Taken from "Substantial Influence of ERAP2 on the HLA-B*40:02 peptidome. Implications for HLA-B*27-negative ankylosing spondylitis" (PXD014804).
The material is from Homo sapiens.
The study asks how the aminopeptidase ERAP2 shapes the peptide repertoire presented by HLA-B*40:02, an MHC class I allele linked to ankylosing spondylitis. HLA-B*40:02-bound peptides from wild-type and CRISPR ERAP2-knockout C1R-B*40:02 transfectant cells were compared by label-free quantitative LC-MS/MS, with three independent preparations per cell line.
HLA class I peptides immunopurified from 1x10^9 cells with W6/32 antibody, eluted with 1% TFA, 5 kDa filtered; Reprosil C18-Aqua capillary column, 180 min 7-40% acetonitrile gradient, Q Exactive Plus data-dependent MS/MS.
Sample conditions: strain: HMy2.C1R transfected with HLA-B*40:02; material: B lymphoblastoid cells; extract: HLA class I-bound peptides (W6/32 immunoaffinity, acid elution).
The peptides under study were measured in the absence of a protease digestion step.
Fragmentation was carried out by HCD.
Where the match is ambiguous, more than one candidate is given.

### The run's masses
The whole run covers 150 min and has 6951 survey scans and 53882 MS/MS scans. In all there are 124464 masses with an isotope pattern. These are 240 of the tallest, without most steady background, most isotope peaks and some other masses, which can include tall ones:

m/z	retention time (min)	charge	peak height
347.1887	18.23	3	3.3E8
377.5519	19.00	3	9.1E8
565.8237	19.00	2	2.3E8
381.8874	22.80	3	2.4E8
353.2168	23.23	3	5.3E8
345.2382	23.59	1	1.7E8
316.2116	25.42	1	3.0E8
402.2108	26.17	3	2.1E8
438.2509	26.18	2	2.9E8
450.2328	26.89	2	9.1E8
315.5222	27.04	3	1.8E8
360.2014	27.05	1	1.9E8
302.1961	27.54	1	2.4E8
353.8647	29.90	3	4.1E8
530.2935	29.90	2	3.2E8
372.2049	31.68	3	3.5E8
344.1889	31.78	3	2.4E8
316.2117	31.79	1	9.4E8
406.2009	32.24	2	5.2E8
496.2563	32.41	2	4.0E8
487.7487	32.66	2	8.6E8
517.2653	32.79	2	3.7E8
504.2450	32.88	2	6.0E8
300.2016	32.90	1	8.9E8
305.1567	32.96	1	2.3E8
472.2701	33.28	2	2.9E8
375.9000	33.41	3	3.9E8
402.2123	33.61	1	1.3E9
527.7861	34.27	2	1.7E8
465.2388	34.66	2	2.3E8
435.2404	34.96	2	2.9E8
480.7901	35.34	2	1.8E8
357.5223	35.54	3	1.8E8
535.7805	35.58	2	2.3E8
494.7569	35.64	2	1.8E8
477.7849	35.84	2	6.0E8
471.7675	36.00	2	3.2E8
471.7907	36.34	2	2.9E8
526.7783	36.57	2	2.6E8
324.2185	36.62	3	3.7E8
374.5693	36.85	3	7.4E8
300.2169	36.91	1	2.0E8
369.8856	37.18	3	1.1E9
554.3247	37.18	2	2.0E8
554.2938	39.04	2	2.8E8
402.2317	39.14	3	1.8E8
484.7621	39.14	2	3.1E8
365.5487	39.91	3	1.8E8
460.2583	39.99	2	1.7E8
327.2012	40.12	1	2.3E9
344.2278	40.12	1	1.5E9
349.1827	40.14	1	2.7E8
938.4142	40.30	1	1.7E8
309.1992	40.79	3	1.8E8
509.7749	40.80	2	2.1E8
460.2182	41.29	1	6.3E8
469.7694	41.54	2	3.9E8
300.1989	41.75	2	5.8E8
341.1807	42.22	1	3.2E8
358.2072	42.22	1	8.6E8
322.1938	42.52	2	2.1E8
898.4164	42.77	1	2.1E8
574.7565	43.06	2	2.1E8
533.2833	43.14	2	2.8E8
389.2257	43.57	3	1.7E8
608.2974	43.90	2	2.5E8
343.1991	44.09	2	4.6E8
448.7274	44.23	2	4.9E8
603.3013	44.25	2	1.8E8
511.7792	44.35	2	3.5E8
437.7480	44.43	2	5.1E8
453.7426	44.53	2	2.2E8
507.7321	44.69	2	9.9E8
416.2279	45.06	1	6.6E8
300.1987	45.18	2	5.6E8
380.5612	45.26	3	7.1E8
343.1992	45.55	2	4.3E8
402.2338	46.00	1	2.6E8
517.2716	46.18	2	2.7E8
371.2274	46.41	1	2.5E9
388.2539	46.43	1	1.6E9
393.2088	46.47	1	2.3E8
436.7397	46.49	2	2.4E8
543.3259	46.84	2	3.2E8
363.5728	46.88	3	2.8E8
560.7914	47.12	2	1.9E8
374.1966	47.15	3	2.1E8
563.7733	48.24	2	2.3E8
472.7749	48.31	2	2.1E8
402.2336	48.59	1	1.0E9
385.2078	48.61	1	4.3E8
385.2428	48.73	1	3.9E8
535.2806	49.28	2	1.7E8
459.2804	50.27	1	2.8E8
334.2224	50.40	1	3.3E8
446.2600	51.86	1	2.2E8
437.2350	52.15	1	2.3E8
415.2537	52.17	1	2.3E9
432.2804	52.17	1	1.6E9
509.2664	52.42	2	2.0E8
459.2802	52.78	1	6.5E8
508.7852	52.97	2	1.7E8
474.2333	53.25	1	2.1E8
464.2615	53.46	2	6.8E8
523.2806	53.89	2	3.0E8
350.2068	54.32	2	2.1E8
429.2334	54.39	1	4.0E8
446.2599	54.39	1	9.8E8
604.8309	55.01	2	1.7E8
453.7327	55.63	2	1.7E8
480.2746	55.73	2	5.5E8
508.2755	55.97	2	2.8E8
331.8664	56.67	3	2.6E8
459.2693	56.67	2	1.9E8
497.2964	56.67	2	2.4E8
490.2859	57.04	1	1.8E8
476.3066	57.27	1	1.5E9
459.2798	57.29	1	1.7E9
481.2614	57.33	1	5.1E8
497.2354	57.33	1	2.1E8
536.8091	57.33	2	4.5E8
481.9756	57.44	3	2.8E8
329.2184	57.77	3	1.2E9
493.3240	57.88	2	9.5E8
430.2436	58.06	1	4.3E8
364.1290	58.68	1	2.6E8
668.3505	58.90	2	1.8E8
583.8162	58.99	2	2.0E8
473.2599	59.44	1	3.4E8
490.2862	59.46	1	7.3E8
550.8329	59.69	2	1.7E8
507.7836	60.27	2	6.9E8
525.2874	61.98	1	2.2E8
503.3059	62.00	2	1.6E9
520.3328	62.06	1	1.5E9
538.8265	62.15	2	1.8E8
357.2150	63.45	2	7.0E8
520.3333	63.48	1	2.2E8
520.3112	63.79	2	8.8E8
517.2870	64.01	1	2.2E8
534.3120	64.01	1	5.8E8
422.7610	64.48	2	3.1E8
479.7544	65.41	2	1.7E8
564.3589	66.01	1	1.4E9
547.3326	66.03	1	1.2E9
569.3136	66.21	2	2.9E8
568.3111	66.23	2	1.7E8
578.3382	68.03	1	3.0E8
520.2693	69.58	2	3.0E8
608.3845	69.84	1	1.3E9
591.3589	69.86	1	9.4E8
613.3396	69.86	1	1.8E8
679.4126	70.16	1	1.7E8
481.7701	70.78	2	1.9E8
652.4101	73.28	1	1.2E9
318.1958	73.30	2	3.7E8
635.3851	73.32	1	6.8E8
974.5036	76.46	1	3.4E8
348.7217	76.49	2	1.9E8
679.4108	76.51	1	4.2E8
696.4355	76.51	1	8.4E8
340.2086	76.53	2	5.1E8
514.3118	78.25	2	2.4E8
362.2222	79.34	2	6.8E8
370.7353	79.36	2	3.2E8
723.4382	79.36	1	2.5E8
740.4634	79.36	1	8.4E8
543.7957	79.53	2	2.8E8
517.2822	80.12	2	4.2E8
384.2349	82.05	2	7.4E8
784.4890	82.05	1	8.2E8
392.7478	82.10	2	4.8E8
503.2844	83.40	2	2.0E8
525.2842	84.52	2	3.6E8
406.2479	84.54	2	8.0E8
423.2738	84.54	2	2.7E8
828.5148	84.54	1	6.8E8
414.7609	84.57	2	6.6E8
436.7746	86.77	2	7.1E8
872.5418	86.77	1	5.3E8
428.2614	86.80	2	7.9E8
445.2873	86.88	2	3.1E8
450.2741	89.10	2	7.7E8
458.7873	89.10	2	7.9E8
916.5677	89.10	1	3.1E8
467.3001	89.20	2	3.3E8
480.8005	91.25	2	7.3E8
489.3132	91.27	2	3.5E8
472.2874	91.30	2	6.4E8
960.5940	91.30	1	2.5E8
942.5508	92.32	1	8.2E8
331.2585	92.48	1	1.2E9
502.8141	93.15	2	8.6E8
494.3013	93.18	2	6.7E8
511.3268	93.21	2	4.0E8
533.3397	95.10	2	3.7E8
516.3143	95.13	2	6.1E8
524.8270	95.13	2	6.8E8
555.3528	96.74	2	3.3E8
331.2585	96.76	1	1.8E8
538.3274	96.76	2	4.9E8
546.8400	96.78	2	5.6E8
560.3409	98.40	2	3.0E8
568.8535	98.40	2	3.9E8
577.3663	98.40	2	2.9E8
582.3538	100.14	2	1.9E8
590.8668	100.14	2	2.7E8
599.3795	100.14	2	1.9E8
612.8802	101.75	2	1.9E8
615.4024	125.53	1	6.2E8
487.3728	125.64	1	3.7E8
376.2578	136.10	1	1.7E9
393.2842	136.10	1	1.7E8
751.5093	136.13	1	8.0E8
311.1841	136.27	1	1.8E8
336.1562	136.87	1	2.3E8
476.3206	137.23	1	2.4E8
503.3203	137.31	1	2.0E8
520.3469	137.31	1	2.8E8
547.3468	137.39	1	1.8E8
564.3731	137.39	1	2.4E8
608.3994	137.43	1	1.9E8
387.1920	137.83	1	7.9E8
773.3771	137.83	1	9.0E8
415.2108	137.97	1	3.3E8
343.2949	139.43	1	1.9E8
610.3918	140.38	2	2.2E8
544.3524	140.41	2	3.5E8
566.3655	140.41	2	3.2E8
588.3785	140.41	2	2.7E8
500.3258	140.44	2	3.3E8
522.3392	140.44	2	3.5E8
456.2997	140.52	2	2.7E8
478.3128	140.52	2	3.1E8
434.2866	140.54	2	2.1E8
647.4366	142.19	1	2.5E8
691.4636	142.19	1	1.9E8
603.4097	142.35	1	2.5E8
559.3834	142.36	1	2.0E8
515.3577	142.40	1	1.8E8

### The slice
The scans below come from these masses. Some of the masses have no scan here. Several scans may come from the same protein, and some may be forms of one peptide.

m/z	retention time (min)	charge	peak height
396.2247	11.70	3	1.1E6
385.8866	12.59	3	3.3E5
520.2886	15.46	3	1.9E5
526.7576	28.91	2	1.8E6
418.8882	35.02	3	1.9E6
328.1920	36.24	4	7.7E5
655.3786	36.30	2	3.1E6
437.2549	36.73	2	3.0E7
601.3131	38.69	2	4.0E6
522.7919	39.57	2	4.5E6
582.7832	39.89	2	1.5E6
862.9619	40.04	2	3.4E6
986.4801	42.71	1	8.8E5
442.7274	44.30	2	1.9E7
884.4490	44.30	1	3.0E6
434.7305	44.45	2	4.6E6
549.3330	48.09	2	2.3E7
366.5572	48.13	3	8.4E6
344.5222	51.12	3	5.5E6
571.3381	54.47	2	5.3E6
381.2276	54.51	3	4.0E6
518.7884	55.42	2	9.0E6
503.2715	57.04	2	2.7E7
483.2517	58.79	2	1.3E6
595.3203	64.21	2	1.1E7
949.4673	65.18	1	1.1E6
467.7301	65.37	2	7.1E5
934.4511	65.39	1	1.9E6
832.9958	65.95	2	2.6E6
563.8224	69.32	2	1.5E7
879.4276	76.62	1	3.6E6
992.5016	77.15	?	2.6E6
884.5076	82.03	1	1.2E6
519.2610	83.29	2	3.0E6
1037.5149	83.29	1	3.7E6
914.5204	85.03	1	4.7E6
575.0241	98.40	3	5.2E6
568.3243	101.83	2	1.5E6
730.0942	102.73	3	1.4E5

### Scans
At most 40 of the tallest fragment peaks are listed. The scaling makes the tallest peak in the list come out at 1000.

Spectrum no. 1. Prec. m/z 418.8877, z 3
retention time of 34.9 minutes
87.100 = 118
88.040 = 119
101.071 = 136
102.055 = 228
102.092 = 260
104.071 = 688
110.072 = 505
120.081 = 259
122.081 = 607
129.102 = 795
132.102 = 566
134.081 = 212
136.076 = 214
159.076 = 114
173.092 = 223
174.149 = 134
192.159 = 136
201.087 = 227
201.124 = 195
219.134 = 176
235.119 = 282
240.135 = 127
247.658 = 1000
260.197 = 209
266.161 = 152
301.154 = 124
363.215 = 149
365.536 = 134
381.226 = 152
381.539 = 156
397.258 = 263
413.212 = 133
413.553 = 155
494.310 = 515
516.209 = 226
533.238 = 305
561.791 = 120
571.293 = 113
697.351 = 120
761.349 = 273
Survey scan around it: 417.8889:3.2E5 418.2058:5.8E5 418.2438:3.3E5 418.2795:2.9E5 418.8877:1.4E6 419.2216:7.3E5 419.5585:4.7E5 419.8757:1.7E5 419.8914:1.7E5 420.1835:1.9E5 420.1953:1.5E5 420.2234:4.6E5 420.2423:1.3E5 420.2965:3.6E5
Top candidate: KEM[+15.9949]QLDPHKL
Est. probability: 0.99
Source protein: Fibrosin-1-like protein (FBRSL1, Q9HCM7)
Ion assignments:
y1+: 132.102
y2+: 260.197
y3+: 397.258
y4+: 494.310
y4++: 247.658
b4+: 533.238
b6+: 761.349
b2-H2O+: 240.135
b4-NH3+: 516.209
b6-CH4SO+: 697.351
precursor-NH3+++: 413.212
internal PHK: 363.215
D immonium: 88.040
Q immonium: 101.071
E immonium: 102.055
H immonium: 110.072

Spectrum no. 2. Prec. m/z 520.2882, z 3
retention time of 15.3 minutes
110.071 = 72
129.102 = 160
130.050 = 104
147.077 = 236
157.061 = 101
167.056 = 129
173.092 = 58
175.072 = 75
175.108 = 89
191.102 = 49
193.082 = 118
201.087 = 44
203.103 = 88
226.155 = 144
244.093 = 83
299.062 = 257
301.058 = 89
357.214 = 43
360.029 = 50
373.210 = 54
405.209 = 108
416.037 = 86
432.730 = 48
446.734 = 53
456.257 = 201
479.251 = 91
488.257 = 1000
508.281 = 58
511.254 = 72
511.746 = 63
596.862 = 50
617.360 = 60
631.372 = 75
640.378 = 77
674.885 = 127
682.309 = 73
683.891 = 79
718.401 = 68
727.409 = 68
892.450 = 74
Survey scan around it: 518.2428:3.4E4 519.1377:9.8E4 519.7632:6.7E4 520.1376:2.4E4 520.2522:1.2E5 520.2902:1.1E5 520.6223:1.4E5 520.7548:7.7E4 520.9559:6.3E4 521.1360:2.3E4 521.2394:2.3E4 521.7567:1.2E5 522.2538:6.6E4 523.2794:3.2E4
Top candidate: unassigned

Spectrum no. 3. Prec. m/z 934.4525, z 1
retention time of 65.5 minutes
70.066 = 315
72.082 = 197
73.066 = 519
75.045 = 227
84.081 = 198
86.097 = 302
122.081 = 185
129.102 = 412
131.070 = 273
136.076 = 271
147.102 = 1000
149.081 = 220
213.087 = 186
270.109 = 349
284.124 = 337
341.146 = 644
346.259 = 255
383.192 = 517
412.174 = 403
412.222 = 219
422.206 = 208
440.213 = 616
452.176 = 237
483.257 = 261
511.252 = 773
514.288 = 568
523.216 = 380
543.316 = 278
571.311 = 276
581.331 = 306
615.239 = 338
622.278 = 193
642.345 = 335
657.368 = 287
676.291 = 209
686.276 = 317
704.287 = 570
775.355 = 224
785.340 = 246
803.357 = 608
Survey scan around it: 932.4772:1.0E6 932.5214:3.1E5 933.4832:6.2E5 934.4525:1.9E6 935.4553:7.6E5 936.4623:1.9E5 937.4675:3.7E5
Top candidate: YEAGPDAVL
Est. probability: 0.99
Source protein: 3'(2'),5'-bisphosphate nucleotidase 1 (BPNT1, O95861)
Ion assignments:
y5+: 514.288
y6+: 571.311
y7+: 642.345
b7+: 704.287
b8+: 803.357
b6-H2O+: 615.239
b7-H2O+: 686.276
b8-H2O+: 785.340
a7+: 676.291
internal GPD: 270.109
internal PDA: 284.124
internal AGPD: 341.146
internal PDAV: 383.192
P immonium: 70.066
V immonium: 72.082
L/I immonium: 86.097
Y immonium: 136.076

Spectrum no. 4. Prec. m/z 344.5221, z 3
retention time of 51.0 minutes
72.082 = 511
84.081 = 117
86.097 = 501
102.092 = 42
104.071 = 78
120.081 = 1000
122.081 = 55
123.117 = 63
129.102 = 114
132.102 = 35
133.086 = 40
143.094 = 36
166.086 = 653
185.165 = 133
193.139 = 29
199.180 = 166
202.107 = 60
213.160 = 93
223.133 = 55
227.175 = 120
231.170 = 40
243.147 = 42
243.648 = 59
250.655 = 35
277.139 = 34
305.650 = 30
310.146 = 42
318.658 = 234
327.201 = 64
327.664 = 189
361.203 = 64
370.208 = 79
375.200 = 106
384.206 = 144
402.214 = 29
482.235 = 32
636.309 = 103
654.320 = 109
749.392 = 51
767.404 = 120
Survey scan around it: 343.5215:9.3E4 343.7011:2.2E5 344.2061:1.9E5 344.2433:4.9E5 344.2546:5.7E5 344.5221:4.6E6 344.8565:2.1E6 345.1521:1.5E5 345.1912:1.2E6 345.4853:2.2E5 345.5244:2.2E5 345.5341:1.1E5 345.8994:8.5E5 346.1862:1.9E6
Top candidate: KESHATLVF
Est. probability: 0.99
Source protein: Signal transducer and activator of transcription 3 (STAT3, P40763)
Ion assignments:
y1+: 166.086
b4+: 482.235
b5++: 277.139
b6+: 654.320
b6++: 327.664
b7+: 767.404
b7++: 384.206
b6-H2O+: 636.309
b6-H2O++: 318.658
b7-H2O+: 749.392
b7-H2O++: 375.200
internal LV-CO: 185.165
internal LV: 213.160
V immonium: 72.082
K-NH3 immonium: 84.081
L/I immonium: 86.097
F immonium: 120.081

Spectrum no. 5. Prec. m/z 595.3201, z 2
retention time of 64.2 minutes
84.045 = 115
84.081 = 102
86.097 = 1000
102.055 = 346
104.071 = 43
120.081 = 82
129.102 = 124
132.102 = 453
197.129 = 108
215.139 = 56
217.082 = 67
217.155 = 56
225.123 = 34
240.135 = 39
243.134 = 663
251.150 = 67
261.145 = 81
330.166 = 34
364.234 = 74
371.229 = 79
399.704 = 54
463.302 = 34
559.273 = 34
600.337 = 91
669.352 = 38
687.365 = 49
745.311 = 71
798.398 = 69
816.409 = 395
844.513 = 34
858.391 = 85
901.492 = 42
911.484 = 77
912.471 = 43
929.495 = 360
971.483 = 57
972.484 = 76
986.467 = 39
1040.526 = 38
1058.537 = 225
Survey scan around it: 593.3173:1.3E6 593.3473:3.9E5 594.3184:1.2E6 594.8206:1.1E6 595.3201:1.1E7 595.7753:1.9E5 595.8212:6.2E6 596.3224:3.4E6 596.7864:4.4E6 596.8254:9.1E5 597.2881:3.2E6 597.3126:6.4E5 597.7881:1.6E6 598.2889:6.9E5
Top candidate: KELTQSELEL
Est. probability: 0.99
Source protein: Cyclin-D1-binding protein 1 (CCNDBP1, O95273)
Ion assignments:
y1+: 132.102
y2+: 261.145
b3+: 371.229
b5+: 600.337
b6+: 687.365
b7+: 816.409
b8+: 929.495
b9+: 1058.537
y2-H2O+: 243.134
b2-H2O+: 240.135
b6-H2O+: 669.352
b7-H2O+: 798.398
b7-H2O++: 399.704
b8-H2O+: 911.484
b8-NH3+: 912.471
b9-H2O+: 1040.526
internal LT-H2O: 197.129
internal LT: 215.139
internal SE: 217.082
internal SEL: 330.166
E-H2O immonium: 84.045
K-NH3 immonium: 84.081
L/I immonium: 86.097
E immonium: 102.055

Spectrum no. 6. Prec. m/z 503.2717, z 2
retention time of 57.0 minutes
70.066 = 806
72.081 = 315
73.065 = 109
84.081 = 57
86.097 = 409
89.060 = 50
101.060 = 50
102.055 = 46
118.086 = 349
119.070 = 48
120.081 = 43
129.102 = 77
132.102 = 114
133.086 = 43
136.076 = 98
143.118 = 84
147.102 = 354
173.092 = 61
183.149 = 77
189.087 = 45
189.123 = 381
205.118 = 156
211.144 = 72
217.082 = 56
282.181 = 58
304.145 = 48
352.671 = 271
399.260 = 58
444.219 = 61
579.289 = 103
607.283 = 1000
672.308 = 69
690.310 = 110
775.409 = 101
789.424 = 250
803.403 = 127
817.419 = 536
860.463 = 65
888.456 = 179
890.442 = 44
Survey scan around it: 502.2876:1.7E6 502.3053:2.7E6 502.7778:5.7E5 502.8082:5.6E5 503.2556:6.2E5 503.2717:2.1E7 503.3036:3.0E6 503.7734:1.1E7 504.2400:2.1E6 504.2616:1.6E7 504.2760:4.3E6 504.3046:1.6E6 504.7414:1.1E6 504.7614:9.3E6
Top candidate: RETGYPLAV
Est. probability: 0.98
Source protein: Ubiquitin carboxyl-terminal hydrolase 5 (USP5, P45974)
Ion assignments:
y1+: 118.086
y2+: 189.123
y4+: 399.260
b4+: 444.219
b5+: 607.283
b5++: 304.145
b6++: 352.671
b7+: 817.419
b8+: 888.456
a5+: 579.289
a7+: 789.424
a8+: 860.463
internal PL-CO: 183.149
internal PL: 211.144
internal PLA: 282.181
P immonium: 70.066
V immonium: 72.081
L/I immonium: 86.097
E immonium: 102.055
Y immonium: 136.076

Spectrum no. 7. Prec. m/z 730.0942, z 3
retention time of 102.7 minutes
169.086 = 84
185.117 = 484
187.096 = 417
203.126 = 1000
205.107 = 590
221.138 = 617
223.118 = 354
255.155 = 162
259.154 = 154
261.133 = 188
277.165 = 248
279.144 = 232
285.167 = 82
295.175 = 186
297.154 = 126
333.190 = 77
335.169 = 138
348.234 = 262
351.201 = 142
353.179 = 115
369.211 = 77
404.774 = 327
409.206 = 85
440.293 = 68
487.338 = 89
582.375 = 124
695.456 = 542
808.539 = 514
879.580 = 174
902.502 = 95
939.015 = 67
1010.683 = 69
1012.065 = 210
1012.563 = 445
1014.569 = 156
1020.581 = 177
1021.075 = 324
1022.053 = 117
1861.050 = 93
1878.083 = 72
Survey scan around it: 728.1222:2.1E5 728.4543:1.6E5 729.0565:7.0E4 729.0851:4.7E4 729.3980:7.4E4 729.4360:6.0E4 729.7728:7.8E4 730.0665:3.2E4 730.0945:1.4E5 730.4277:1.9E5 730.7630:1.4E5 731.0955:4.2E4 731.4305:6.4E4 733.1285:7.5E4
Top candidate: not identified

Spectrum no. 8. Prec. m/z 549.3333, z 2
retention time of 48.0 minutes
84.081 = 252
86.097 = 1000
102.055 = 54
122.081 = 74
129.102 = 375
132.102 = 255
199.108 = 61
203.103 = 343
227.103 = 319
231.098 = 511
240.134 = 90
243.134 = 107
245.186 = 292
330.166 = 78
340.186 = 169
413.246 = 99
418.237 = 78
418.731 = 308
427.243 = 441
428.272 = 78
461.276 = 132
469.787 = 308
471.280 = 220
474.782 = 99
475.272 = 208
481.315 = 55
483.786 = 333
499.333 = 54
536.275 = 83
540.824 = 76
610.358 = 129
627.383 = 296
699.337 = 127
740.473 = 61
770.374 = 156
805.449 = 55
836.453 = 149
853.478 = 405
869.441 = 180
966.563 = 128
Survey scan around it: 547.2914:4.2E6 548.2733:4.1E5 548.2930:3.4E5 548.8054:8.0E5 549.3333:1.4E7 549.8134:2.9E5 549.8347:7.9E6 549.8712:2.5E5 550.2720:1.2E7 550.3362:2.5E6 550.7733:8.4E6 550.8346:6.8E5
Top candidate: KEKIQPEIL
Est. probability: 0.99
Source protein: Engulfment and cell motility protein 1 (ELMO1, Q92556)
Ion assignments:
y1+: 132.102
y2+: 245.186
y4+: 471.280
b5+: 627.383
b7+: 853.478
b7++: 427.243
b8+: 966.563
b8++: 483.786
b2-H2O+: 240.134
b4-H2O+: 481.315
b5-NH3+: 610.358
b7-NH3+: 836.453
b7-H2O++: 418.237
b7-NH3++: 418.731
b8-H2O++: 474.782
b8-NH3++: 475.272
precursor-NH3++: 540.824
internal PE-CO: 199.108
internal PE: 227.103
internal EI: 243.134
internal PEI: 340.186
K-NH3 immonium: 84.081
L/I immonium: 86.097
E immonium: 102.055
Apparently also in the isolation window: TEVAYKM[+15.9949]EL/2 at m/z 550.27, with b2+ 231.098, b3+ 330.166, y4+ 536.275, y5+ 699.337, y6+ 770.374, y7+ 869.441

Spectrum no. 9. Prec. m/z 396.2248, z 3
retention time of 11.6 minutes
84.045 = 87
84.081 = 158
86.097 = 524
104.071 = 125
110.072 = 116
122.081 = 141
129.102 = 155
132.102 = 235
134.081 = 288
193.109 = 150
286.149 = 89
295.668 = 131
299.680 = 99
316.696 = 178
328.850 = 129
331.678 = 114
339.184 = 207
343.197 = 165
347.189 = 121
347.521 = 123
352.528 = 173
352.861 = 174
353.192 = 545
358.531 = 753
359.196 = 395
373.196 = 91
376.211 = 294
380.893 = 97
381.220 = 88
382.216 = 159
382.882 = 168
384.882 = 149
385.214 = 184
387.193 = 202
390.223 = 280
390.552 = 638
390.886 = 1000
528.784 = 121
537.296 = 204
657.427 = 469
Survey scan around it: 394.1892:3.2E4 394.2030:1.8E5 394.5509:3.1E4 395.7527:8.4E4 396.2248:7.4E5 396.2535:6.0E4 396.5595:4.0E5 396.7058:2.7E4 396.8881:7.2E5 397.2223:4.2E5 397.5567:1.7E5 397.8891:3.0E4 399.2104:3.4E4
Top candidate: RERREKEAL
Est. probability: 0.85
Source protein: Coiled-coil domain-containing protein 88B (CCDC88B, A6NC98)
Ion assignments:
y1+: 132.102
b2+: 286.149
b4++: 299.680
precursor-H2O+++: 390.223
precursor-NH3+++: 390.552
E-H2O immonium: 84.045
K-NH3 immonium: 84.081
L/I immonium: 86.097

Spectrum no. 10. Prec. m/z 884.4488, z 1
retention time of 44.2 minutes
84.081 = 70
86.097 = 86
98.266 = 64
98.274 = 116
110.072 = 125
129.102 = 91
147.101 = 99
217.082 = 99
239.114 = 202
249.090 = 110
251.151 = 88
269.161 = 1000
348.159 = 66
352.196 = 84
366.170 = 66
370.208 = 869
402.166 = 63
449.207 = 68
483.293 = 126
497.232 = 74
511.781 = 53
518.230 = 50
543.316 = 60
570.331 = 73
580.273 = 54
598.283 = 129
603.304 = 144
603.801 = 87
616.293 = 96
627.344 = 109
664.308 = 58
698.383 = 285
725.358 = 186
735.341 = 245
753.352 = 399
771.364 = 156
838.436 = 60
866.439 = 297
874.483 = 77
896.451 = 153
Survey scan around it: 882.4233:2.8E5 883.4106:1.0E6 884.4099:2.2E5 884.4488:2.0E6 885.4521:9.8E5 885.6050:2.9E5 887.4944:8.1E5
Top candidate: GEAGSITHL
Est. probability: 0.99
Source protein: AMP deaminase 3 (AMPD3, Q01432)
Ion assignments:
y2+: 269.161
y3+: 370.208
y4+: 483.293
y6+: 627.344
y7+: 698.383
b5+: 402.166
b7+: 616.293
b8+: 753.352
y2-H2O+: 251.151
y3-H2O+: 352.196
b6-H2O+: 497.232
b7-H2O+: 598.283
b8-H2O+: 735.341
a8+: 725.358
precursor-H2O+: 866.439
internal TH: 239.114
L/I immonium: 86.097
H immonium: 110.072

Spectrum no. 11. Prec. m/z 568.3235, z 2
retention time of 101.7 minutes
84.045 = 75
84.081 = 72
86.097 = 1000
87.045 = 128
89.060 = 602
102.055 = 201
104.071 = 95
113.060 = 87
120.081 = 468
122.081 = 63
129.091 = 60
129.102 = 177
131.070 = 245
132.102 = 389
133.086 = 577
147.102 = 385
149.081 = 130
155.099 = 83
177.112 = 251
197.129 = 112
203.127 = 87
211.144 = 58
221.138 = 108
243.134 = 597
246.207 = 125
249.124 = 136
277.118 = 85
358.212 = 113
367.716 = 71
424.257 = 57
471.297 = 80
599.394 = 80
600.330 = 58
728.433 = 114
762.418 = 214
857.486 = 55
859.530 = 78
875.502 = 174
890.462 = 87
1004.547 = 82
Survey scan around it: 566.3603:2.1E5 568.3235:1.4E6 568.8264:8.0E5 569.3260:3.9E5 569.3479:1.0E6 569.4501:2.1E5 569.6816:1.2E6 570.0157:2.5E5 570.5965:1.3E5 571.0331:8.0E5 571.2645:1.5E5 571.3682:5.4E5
Top candidate: FEKPLFLEL
Est. probability: 0.99
Source protein: Patatin-like phospholipase domain-containing protein 6 (PNPLA6, Q8IY17) (or a close relative)
Ion assignments:
y1+: 132.102
y7+: 859.530
b2+: 277.118
b6+: 762.418
b7+: 875.502
b8+: 1004.547
y2-H2O+: 243.134
b7-H2O+: 857.486
a2+: 249.124
internal PL: 211.144
internal PLF: 358.212
internal PLFL: 471.297
E-H2O immonium: 84.045
K-NH3 immonium: 84.081
L/I immonium: 86.097
E immonium: 102.055
F immonium: 120.081

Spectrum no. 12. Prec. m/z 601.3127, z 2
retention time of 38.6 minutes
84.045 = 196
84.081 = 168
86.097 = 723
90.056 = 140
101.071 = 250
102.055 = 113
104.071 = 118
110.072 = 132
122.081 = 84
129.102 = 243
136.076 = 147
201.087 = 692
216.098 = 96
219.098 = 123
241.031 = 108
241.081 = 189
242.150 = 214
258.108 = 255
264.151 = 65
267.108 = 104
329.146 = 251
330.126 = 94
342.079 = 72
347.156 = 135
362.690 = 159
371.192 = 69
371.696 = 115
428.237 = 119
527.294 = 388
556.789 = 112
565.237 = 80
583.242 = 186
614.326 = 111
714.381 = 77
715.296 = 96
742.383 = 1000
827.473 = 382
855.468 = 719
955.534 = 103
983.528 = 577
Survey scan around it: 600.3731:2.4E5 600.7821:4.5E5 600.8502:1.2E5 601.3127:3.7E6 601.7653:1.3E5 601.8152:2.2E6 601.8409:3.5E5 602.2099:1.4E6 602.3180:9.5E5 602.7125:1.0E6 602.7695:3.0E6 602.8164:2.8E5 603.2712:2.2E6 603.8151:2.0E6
Top candidate: RELQSQIQEA
Est. probability: 0.99
Source protein: Dolichol-phosphate mannosyltransferase subunit 3 (DPM3, Q9P2X0)
Ion assignments:
y1+: 90.056
y2+: 219.098
y3+: 347.156
b4+: 527.294
b5+: 614.326
b6+: 742.383
b6++: 371.696
b7+: 855.468
b7++: 428.237
b8+: 983.528
b9++: 556.789
y2-H2O+: 201.087
y3-H2O+: 329.146
y3-NH3+: 330.126
b6-H2O++: 362.690
a7+: 827.473
a8+: 955.534
internal QS: 216.098
internal LQ: 242.150
internal QE: 258.108
internal ELQ: 371.192
E-H2O immonium: 84.045
L/I immonium: 86.097
Q immonium: 101.071
E immonium: 102.055

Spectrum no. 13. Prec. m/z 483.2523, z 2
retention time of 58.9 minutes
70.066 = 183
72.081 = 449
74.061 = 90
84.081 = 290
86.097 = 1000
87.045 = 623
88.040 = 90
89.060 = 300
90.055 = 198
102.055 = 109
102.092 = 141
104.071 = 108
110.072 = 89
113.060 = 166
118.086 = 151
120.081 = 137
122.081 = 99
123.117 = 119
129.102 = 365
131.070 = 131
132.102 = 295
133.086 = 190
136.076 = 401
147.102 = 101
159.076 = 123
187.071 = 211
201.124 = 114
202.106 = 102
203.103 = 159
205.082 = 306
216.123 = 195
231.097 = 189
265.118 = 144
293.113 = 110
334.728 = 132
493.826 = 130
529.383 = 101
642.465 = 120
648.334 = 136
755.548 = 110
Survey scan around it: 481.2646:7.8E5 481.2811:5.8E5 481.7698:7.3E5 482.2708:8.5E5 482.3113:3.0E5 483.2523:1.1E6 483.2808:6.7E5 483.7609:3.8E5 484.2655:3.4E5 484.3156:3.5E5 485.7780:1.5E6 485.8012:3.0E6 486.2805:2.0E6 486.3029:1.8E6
Top candidate: KDFVASIDA
Est. probability: 0.90
Source protein: DNA replication licensing factor MCM3 (MCM3, P25205)
Ion assignments:
y1+: 90.055
y2+: 205.082
b6+: 648.334
y2-H2O+: 187.071
V immonium: 72.081
K-NH3 immonium: 84.081
L/I immonium: 86.097
D immonium: 88.040
F immonium: 120.081

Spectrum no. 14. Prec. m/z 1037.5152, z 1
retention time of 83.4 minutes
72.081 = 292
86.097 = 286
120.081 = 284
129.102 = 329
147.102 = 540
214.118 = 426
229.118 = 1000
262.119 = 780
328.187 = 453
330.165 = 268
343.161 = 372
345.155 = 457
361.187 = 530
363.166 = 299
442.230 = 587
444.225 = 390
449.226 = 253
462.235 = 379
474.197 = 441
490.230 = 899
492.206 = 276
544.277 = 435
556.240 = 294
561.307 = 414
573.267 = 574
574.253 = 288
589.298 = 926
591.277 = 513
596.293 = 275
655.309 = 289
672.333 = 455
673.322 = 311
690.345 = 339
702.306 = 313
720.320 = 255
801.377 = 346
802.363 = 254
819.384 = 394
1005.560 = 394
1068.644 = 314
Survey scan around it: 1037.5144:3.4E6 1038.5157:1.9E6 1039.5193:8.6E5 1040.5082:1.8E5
Top candidate: VEVNFTESL
Est. probability: 0.98
Source protein: Programmed cell death protein 10 (PDCD10, Q9BUL8)
Ion assignments:
y4+: 449.226
y5+: 596.293
b2+: 229.118
b3+: 328.187
b4+: 442.230
b5+: 589.298
b6+: 690.345
b7+: 819.384
y3-H2O+: 330.165
b6-H2O+: 672.333
b6-NH3+: 673.322
b7-H2O+: 801.377
b7-NH3+: 802.363
a5+: 561.307
internal EVN: 343.161
internal NFT-H2O: 345.155
internal VNF: 361.187
internal NFT: 363.166
internal VNFT: 462.235
internal EVNF: 490.230
internal NFTE: 492.206
V immonium: 72.081
L/I immonium: 86.097
F immonium: 120.081

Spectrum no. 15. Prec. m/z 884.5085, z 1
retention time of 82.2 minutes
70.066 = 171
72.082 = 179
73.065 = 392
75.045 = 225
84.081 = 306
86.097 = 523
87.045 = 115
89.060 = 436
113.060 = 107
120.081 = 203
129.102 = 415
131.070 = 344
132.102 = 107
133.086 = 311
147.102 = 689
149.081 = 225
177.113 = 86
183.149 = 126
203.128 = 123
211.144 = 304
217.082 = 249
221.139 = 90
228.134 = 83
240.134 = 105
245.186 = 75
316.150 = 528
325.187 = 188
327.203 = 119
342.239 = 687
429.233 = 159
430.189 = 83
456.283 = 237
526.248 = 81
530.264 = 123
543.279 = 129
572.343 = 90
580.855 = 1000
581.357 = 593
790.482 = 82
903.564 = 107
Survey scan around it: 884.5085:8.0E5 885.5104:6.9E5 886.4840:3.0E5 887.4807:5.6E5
Top candidate: SEVINPLI
Est. probability: 0.99
Source protein: EP300-interacting inhibitor of differentiation 2 (EID2, Q8N6I1)
Ion assignments:
y1+: 132.102
y2+: 245.186
y3+: 342.239
y4+: 456.283
b2+: 217.082
b3+: 316.150
b4+: 429.233
b5+: 543.279
b5-NH3+: 526.248
internal INP: 325.187
internal VIN: 327.203
P immonium: 70.066
V immonium: 72.082
L/I immonium: 86.097

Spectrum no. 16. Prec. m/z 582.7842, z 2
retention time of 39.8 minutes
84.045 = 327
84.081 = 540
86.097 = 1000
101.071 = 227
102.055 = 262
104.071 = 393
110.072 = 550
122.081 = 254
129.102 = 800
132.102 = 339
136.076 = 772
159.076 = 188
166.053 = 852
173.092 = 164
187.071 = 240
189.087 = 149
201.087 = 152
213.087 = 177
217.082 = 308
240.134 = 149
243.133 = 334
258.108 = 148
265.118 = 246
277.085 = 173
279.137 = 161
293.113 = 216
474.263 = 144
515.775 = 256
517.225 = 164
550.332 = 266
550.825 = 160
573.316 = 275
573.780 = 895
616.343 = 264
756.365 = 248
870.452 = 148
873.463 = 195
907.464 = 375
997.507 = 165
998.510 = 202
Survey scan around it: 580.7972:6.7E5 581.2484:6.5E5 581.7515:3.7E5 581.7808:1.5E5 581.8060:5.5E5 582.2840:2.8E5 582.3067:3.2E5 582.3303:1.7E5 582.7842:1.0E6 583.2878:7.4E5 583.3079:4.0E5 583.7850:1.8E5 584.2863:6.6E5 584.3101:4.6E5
Top candidate: QEYQAREQL
Est. probability: 0.85
Source protein: MIF4G domain-containing protein (MIF4GD, A9UHW6)
Ion assignments:
y1+: 132.102
y5+: 616.343
y7+: 907.464
b2+: 258.108
y2-NH3+: 243.133
a1+: 101.071
precursor-H2O++: 573.780
E-H2O immonium: 84.045
L/I immonium: 86.097
E immonium: 102.055
Y immonium: 136.076

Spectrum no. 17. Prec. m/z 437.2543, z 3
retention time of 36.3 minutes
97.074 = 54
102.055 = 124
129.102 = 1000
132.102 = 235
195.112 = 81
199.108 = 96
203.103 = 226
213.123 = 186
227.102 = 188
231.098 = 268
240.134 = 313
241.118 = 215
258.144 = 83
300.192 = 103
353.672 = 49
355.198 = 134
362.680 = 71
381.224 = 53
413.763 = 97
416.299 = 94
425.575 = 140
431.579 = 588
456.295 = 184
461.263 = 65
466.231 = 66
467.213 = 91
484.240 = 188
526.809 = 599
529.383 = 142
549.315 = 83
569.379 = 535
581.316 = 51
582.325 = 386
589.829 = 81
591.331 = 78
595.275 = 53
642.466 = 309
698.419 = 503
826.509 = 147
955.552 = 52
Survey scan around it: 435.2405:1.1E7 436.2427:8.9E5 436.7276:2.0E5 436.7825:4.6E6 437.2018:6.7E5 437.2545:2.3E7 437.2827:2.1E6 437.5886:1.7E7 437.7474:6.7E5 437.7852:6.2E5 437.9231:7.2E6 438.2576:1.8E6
Top candidate: KEPEKEIRPAL
Est. probability: 0.99
Source protein: Rab GDP dissociation inhibitor beta (GDI2, P50395)
Ion assignments:
y1+: 132.102
y3+: 300.192
y4+: 456.295
y5+: 569.379
y6+: 698.419
y7+: 826.509
y7++: 413.763
y8+: 955.552
y9++: 526.809
y10++: 591.331
b2+: 258.144
b3+: 355.198
b4+: 484.240
b10++: 589.829
y10-H2O++: 582.325
b2-H2O+: 240.134
b2-NH3+: 241.118
b4-H2O+: 466.231
b4-NH3+: 467.213
b6-NH3++: 362.680
b10-NH3++: 581.316
precursor-NH3+++: 431.579
internal EP-CO: 199.108
internal EP: 227.102
E immonium: 102.055

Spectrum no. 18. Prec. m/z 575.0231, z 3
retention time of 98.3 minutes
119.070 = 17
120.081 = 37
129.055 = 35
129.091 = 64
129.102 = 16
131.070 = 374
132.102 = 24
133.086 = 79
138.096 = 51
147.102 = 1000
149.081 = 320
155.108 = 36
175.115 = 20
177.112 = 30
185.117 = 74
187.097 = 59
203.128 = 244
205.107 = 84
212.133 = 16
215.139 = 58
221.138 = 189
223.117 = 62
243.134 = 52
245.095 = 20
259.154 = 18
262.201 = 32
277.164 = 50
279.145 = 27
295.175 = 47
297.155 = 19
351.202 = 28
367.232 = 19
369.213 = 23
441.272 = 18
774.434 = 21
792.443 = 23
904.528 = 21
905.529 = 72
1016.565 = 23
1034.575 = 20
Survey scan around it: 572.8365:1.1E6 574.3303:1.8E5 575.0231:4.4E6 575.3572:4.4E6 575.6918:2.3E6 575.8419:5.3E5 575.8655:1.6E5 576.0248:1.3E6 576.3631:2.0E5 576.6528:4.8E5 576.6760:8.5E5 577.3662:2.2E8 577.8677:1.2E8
Top candidate: unassigned

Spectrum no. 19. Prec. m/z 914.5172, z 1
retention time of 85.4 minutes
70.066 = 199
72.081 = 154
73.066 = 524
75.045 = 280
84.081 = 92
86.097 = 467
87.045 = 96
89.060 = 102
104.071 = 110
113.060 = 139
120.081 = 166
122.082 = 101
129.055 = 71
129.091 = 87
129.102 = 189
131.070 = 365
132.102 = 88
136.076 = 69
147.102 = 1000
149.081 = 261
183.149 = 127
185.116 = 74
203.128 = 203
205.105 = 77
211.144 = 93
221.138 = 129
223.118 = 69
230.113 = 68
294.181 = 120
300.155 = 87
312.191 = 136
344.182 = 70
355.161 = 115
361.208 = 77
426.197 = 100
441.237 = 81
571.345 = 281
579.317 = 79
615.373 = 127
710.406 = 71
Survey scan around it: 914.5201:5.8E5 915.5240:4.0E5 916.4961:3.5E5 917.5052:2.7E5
Top candidate: TELPITQL
Est. probability: 0.95
Source protein: FAD-dependent oxidoreductase domain-containing protein 2 (FOXRED2, Q8IWF2)
Ion assignments:
y1+: 132.102
y3+: 361.208
y5+: 571.345
b3+: 344.182
b4+: 441.237
P immonium: 70.066
L/I immonium: 86.097

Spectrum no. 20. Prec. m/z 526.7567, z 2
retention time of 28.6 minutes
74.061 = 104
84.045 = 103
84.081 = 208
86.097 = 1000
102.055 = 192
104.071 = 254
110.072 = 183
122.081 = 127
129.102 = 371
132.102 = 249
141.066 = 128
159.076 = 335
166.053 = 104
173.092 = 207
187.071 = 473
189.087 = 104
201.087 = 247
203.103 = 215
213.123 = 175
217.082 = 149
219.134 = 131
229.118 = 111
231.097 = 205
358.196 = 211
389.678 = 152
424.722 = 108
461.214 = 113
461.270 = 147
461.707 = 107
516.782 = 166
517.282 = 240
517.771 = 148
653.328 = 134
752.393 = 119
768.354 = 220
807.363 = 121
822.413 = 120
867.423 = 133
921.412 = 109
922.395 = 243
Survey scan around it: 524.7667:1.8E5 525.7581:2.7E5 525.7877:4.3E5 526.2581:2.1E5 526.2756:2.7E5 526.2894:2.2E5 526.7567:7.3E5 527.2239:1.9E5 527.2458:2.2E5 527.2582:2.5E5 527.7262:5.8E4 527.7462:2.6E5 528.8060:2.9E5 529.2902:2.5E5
Top candidate: TETRATM[+15.9949]NL
Est. probability: 0.90
Source protein: Guanine nucleotide-exchange factor SEC12 (PREB, Q9HCU5)
Ion assignments:
y1+: 132.102
y7+: 822.413
b2+: 231.097
b7+: 807.363
b8+: 921.412
y2-NH3+: 229.118
a1+: 74.061
a2+: 203.103
E-H2O immonium: 84.045
L/I immonium: 86.097
E immonium: 102.055

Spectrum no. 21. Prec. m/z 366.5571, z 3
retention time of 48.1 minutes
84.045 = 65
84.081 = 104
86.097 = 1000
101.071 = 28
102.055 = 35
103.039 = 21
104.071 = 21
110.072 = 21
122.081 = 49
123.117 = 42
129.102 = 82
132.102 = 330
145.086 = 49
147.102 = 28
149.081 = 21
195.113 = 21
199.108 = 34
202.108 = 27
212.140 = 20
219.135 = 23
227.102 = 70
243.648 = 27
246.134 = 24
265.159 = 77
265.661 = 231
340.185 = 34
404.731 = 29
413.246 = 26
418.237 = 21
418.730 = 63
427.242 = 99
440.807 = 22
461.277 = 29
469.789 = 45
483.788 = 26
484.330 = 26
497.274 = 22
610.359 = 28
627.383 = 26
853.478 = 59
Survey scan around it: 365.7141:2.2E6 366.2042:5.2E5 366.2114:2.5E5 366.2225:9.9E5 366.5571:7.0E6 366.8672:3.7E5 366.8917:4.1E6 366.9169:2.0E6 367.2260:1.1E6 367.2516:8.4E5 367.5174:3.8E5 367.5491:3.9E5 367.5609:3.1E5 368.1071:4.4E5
The same neutral mass as scan 8, at another charge and at about the same time. Recurring here: that scan's b5+, b7+, b7++, b8++ and y1+.
Top candidate: KEKIQPEIL
Est. probability: 0.90
Source protein: Engulfment and cell motility protein 1 (ELMO1, Q92556)
Ion assignments:
y1+: 132.102
b5+: 627.383
b7+: 853.478
b7++: 427.242
b8++: 483.788
b5-NH3+: 610.359
b7-H2O++: 418.237
b7-NH3++: 418.730
internal PE-CO: 199.108
internal PE: 227.102
internal PEI: 340.185
E-H2O immonium: 84.045
K-NH3 immonium: 84.081
L/I immonium: 86.097
Q immonium: 101.071
E immonium: 102.055

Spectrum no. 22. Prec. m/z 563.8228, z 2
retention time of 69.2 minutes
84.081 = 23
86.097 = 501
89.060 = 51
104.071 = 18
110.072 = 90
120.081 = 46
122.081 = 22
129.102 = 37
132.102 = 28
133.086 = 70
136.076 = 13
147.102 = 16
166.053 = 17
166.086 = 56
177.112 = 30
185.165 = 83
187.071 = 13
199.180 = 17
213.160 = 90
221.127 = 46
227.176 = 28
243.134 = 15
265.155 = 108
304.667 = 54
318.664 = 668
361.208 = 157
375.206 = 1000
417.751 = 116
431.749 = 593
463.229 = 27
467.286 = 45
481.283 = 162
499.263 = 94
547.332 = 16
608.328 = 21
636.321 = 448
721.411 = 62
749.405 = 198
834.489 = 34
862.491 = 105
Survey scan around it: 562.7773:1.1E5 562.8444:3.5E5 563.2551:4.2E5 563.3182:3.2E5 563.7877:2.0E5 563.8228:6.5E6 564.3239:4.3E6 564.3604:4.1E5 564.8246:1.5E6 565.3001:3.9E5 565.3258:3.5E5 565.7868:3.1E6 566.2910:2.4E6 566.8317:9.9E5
Top candidate: RDVQHIIVF
Est. probability: 0.99
Source protein: Proprotein convertase subtilisin/kexin type 7 (PCSK7, Q16549)
Ion assignments:
y1+: 166.086
y2+: 265.155
b4+: 499.263
b5+: 636.321
b5++: 318.664
b6+: 749.405
b6++: 375.206
b7+: 862.491
b7++: 431.749
b8++: 481.283
a5+: 608.328
a6+: 721.411
a7+: 834.489
internal IV-CO: 185.165
internal II-CO: 199.180
internal IV: 213.160
internal II: 227.176
L/I immonium: 86.097
H immonium: 110.072
F immonium: 120.081

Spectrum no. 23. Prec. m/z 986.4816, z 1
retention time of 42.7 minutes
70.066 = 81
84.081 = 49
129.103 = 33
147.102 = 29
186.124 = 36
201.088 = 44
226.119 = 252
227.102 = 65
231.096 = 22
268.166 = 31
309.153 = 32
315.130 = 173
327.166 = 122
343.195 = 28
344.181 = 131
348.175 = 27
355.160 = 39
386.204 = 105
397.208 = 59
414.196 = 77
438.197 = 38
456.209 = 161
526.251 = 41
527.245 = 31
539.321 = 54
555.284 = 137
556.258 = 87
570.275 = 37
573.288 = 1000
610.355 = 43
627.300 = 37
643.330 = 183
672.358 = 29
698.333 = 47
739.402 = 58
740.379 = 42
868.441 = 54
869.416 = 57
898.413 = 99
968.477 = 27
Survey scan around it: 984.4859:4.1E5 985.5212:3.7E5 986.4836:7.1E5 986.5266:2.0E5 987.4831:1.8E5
Top candidate: AENVPQTEV
Est. probability: 0.99
Source protein: E3 ubiquitin-protein ligase HECTD1 (HECTD1, Q9ULT8)
Ion assignments:
y3+: 348.175
y5+: 573.288
y6+: 672.358
b2+: 201.088
b3+: 315.130
b4+: 414.196
b8+: 869.416
y5-H2O+: 555.284
y5-NH3+: 556.258
y8-NH3+: 898.413
a4+: 386.204
precursor-H2O+: 968.477
internal PQ: 226.119
internal TE: 231.096
internal PQT-H2O: 309.153
internal PQT: 327.166
internal PQTE: 456.209
P immonium: 70.066

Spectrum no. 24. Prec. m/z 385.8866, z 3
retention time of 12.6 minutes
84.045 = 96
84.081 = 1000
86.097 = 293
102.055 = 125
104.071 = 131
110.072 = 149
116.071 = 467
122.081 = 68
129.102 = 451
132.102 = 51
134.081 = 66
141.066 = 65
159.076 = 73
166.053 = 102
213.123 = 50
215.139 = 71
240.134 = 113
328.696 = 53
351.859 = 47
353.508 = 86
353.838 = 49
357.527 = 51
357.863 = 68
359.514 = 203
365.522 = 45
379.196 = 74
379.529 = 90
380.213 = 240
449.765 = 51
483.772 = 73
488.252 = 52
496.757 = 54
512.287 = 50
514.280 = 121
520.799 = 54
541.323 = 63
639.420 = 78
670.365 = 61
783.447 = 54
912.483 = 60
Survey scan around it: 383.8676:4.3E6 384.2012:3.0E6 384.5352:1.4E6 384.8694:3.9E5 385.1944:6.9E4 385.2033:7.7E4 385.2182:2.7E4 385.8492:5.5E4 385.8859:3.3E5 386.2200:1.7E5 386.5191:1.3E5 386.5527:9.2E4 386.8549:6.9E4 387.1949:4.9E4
Top candidate: KEIEQRQKP
Est. probability: 0.99
Source protein: Desmoglein-2 (DSG2, Q14126)
Ion assignments:
y1+: 116.071
y5++: 328.696
y7++: 449.765
y8++: 514.280
b7+: 912.483
b8++: 520.799
b2-H2O+: 240.134
b8-NH3++: 512.287
precursor-NH3+++: 380.213
internal QRQK: 541.323
E-H2O immonium: 84.045
K-NH3 immonium: 84.081
L/I immonium: 86.097
E immonium: 102.055

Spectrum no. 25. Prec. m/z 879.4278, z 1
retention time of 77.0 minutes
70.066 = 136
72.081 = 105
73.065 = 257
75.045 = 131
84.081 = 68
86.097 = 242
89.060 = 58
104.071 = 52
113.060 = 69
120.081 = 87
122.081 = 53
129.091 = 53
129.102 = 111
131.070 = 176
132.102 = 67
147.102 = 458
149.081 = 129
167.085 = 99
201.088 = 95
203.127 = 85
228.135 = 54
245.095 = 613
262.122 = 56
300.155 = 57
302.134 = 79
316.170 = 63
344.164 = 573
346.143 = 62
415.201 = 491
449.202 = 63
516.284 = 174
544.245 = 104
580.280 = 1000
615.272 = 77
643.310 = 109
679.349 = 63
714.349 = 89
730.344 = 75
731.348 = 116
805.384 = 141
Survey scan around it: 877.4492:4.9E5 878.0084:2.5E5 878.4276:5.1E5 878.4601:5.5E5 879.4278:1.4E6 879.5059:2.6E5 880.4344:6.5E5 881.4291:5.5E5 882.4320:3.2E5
Top candidate: AEVPM[+15.9949]VAF
Est. probability: 0.99
Source protein: Patatin-like phospholipase domain-containing protein 6 (PNPLA6, Q8IY17)
Ion assignments:
y5+: 580.280
y6+: 679.349
b2+: 201.088
b3+: 300.155
b5+: 544.245
b6+: 643.310
b7+: 714.349
y5-CH4SO+: 516.284
internal VPM[+15.9949]: 344.164
internal PM[+15.9949]VA: 415.201
P immonium: 70.066
V immonium: 72.081
F immonium: 120.081

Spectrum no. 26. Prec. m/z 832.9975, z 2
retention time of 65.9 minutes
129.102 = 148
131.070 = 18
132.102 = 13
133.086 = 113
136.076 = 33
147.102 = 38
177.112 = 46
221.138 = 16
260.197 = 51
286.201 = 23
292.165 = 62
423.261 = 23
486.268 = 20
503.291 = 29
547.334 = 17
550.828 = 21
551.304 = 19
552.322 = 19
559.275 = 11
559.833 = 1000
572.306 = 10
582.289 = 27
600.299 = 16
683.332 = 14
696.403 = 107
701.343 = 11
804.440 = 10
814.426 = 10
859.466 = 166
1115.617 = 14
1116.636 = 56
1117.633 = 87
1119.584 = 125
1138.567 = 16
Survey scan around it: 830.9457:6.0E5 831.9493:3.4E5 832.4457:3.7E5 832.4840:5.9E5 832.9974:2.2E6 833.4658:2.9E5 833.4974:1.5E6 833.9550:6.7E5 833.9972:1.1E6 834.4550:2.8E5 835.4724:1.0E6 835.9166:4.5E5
Top candidate: no confident match

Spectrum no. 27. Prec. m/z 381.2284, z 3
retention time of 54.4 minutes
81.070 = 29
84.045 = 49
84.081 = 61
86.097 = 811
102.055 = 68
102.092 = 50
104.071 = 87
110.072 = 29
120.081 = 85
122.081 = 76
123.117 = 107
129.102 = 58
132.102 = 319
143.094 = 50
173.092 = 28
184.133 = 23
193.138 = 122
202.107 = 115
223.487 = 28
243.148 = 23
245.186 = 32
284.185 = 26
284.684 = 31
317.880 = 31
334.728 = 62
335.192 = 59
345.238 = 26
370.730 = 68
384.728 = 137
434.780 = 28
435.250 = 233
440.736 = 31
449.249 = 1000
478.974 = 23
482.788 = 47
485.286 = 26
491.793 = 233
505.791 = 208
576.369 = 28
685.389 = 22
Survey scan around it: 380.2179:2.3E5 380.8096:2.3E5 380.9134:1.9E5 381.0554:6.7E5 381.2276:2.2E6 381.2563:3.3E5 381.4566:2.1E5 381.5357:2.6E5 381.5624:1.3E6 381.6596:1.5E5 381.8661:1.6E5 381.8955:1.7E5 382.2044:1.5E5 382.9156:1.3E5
Top candidate: REIRNVELL
Est. probability: 0.99
Source protein: Anaphase-promoting complex subunit 2 (ANAPC2, Q9UJX6)
Ion assignments:
y1+: 132.102
y2+: 245.186
b5++: 335.192
b6++: 384.728
b7++: 449.249
b8++: 505.791
b7-NH3++: 440.736
E-H2O immonium: 84.045
L/I immonium: 86.097
E immonium: 102.055

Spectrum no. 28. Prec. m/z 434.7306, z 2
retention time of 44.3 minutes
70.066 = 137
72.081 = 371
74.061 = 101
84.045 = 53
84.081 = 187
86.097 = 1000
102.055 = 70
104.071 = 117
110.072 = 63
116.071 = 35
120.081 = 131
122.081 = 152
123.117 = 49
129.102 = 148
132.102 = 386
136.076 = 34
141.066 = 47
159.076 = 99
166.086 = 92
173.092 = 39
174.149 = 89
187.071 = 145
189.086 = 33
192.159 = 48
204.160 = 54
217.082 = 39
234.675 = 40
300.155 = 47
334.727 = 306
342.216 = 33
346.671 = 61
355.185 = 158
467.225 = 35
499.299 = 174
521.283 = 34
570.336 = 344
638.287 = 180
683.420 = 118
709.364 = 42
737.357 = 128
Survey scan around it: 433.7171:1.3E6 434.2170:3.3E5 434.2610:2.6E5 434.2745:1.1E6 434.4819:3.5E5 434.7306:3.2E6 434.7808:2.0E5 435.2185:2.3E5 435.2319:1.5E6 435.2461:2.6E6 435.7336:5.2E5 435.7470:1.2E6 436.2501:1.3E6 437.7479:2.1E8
Top candidate: TDIHGNVL
Est. probability: 0.95
Source protein: 3'(2'),5'-bisphosphate nucleotidase 1 (BPNT1, O95861)
Ion assignments:
y1+: 132.102
b2+: 217.082
b4+: 467.225
b6+: 638.287
b7+: 737.357
a1+: 74.061
a2+: 189.086
a7+: 709.364
V immonium: 72.081
L/I immonium: 86.097
H immonium: 110.072

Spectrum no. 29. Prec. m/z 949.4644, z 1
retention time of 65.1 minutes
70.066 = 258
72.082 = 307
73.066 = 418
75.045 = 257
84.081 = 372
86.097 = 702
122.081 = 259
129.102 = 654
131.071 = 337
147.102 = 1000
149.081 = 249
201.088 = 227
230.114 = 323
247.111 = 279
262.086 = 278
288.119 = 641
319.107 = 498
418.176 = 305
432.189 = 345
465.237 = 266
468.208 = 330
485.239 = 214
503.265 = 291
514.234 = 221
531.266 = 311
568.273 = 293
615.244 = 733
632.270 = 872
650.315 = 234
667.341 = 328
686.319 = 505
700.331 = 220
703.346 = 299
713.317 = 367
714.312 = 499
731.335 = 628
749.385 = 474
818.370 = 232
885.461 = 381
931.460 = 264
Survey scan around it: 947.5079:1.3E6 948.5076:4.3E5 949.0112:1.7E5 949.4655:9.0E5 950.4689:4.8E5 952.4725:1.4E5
Top candidate: AELGNM[+15.9949]VSL
Est. probability: 0.99
Source protein: CCR4-NOT transcription complex subunit 6-like (CNOT6L, Q96LI5) (or a close relative)
Ion assignments:
y4+: 465.237
y7+: 749.385
b2+: 201.088
b5+: 485.239
b6+: 632.270
b7+: 731.335
b8+: 818.370
b5-NH3+: 468.208
b6-CH4SO+: 568.273
b6-NH3+: 615.244
b7-CH4SO+: 667.341
b7-NH3+: 714.312
a7+: 703.346
precursor-CH4SO+: 885.461
precursor-H2O+: 931.460
internal GNM[+15.9949]: 319.107
internal GNM[+15.9949]V: 418.176
internal LGNM[+15.9949]: 432.189
V immonium: 72.082
L/I immonium: 86.097

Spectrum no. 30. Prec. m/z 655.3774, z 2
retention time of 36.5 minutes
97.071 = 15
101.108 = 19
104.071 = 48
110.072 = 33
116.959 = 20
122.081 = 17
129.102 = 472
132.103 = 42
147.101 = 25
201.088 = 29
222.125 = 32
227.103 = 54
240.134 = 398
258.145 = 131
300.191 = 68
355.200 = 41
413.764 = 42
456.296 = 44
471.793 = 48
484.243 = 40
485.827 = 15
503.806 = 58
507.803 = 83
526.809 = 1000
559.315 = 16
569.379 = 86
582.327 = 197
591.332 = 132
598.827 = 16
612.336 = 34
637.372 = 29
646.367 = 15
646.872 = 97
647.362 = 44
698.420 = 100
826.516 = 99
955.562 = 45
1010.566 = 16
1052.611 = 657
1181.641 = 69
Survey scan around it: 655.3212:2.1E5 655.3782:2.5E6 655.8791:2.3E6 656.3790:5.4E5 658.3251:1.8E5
Same neutral mass as scan 17, at another charge and at about the same time. Shared peaks include that scan's y4+, y5+, y6+, y7+, y7++, y8+, y9++ and y10++.
Top candidate: KEPEKEIRPAL
Est. probability: 0.99
Source protein: Rab GDP dissociation inhibitor beta (GDI2, P50395)
Ion assignments:
y1+: 132.103
y3+: 300.191
y4+: 456.296
y5+: 569.379
y6+: 698.420
y7+: 826.516
y7++: 413.764
y8+: 955.562
y9+: 1052.611
y9++: 526.809
y10+: 1181.641
y10++: 591.332
b2+: 258.145
b3+: 355.200
b4+: 484.243
b5+: 612.336
b8+: 1010.566
y10-H2O++: 582.327
b2-H2O+: 240.134
a1+: 101.108
precursor-H2O++: 646.367
precursor-NH3++: 646.872
internal EP: 227.103

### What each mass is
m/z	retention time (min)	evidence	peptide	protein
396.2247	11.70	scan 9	RERREKEAL	CCDC88B
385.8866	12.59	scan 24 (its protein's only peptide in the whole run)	KEIEQRQKP	DSG2 (rests on one peptide)
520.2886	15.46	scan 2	unknown	-
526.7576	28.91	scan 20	TETRATM[+15.9949]NL	PREB
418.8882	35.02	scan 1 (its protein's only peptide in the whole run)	KEM[+15.9949]QLDPHKL	FBRSL1 (rests on one peptide)
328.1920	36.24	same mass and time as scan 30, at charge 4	KEPEKEIRPAL	GDI2
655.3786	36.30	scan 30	KEPEKEIRPAL	GDI2
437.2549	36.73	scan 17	KEPEKEIRPAL	GDI2
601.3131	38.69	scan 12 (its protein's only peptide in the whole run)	RELQSQIQEA	DPM3 (rests on one peptide)
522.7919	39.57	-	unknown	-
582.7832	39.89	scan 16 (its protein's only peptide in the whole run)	QEYQAREQL	MIF4GD (rests on one peptide)
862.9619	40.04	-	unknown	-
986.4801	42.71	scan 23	AENVPQTEV	HECTD1
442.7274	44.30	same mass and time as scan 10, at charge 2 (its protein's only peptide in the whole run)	GEAGSITHL	AMPD3 (rests on one peptide)
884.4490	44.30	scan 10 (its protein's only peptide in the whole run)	GEAGSITHL	AMPD3 (rests on one peptide)
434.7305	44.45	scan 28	TDIHGNVL	BPNT1
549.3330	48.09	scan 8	KEKIQPEIL	ELMO1
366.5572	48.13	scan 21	KEKIQPEIL	ELMO1
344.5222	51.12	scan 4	KESHATLVF	STAT3
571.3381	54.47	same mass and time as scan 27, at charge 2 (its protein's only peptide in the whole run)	REIRNVELL	ANAPC2 (rests on one peptide)
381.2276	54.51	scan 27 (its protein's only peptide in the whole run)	REIRNVELL	ANAPC2 (rests on one peptide)
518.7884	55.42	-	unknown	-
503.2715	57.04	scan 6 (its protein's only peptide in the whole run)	RETGYPLAV	USP5 (rests on one peptide)
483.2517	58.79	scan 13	KDFVASIDA	MCM3
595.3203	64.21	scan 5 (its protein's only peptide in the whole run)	KELTQSELEL	CCNDBP1 (rests on one peptide)
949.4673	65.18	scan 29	AELGNM[+15.9949]VSL	CNOT6L (or a close relative)
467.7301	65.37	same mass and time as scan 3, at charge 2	YEAGPDAVL	BPNT1
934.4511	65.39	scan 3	YEAGPDAVL	BPNT1
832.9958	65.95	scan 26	unknown	-
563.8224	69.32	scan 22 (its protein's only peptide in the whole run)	RDVQHIIVF	PCSK7 (rests on one peptide)
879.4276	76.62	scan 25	AEVPM[+15.9949]VAF	PNPLA6
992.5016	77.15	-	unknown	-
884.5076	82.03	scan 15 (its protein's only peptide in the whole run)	SEVINPLI	EID2 (rests on one peptide)
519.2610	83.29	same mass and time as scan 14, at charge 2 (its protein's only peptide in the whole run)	VEVNFTESL	PDCD10 (rests on one peptide)
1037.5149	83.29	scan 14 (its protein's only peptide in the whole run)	VEVNFTESL	PDCD10 (rests on one peptide)
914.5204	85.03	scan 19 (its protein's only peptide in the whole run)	TELPITQL	FOXRED2 (rests on one peptide)
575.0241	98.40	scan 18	unknown	-
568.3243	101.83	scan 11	FEKPLFLEL	PNPLA6 (or a close relative)
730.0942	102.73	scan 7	unknown	-

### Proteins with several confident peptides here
- Scans 3 and 28: 2 peptides of 3'(2'),5'-bisphosphate nucleotidase 1 (BPNT1, O95861). These scans cover residues 157-165 and 263-270 of its 308 residues.
- Scans 11 and 25: 2 peptides of Patatin-like phospholipase domain-containing protein 6 (PNPLA6, Q8IY17). These scans cover residues 199-207 and 792-799 of its 1375 residues. 1 of the peptides could also come from a close relative.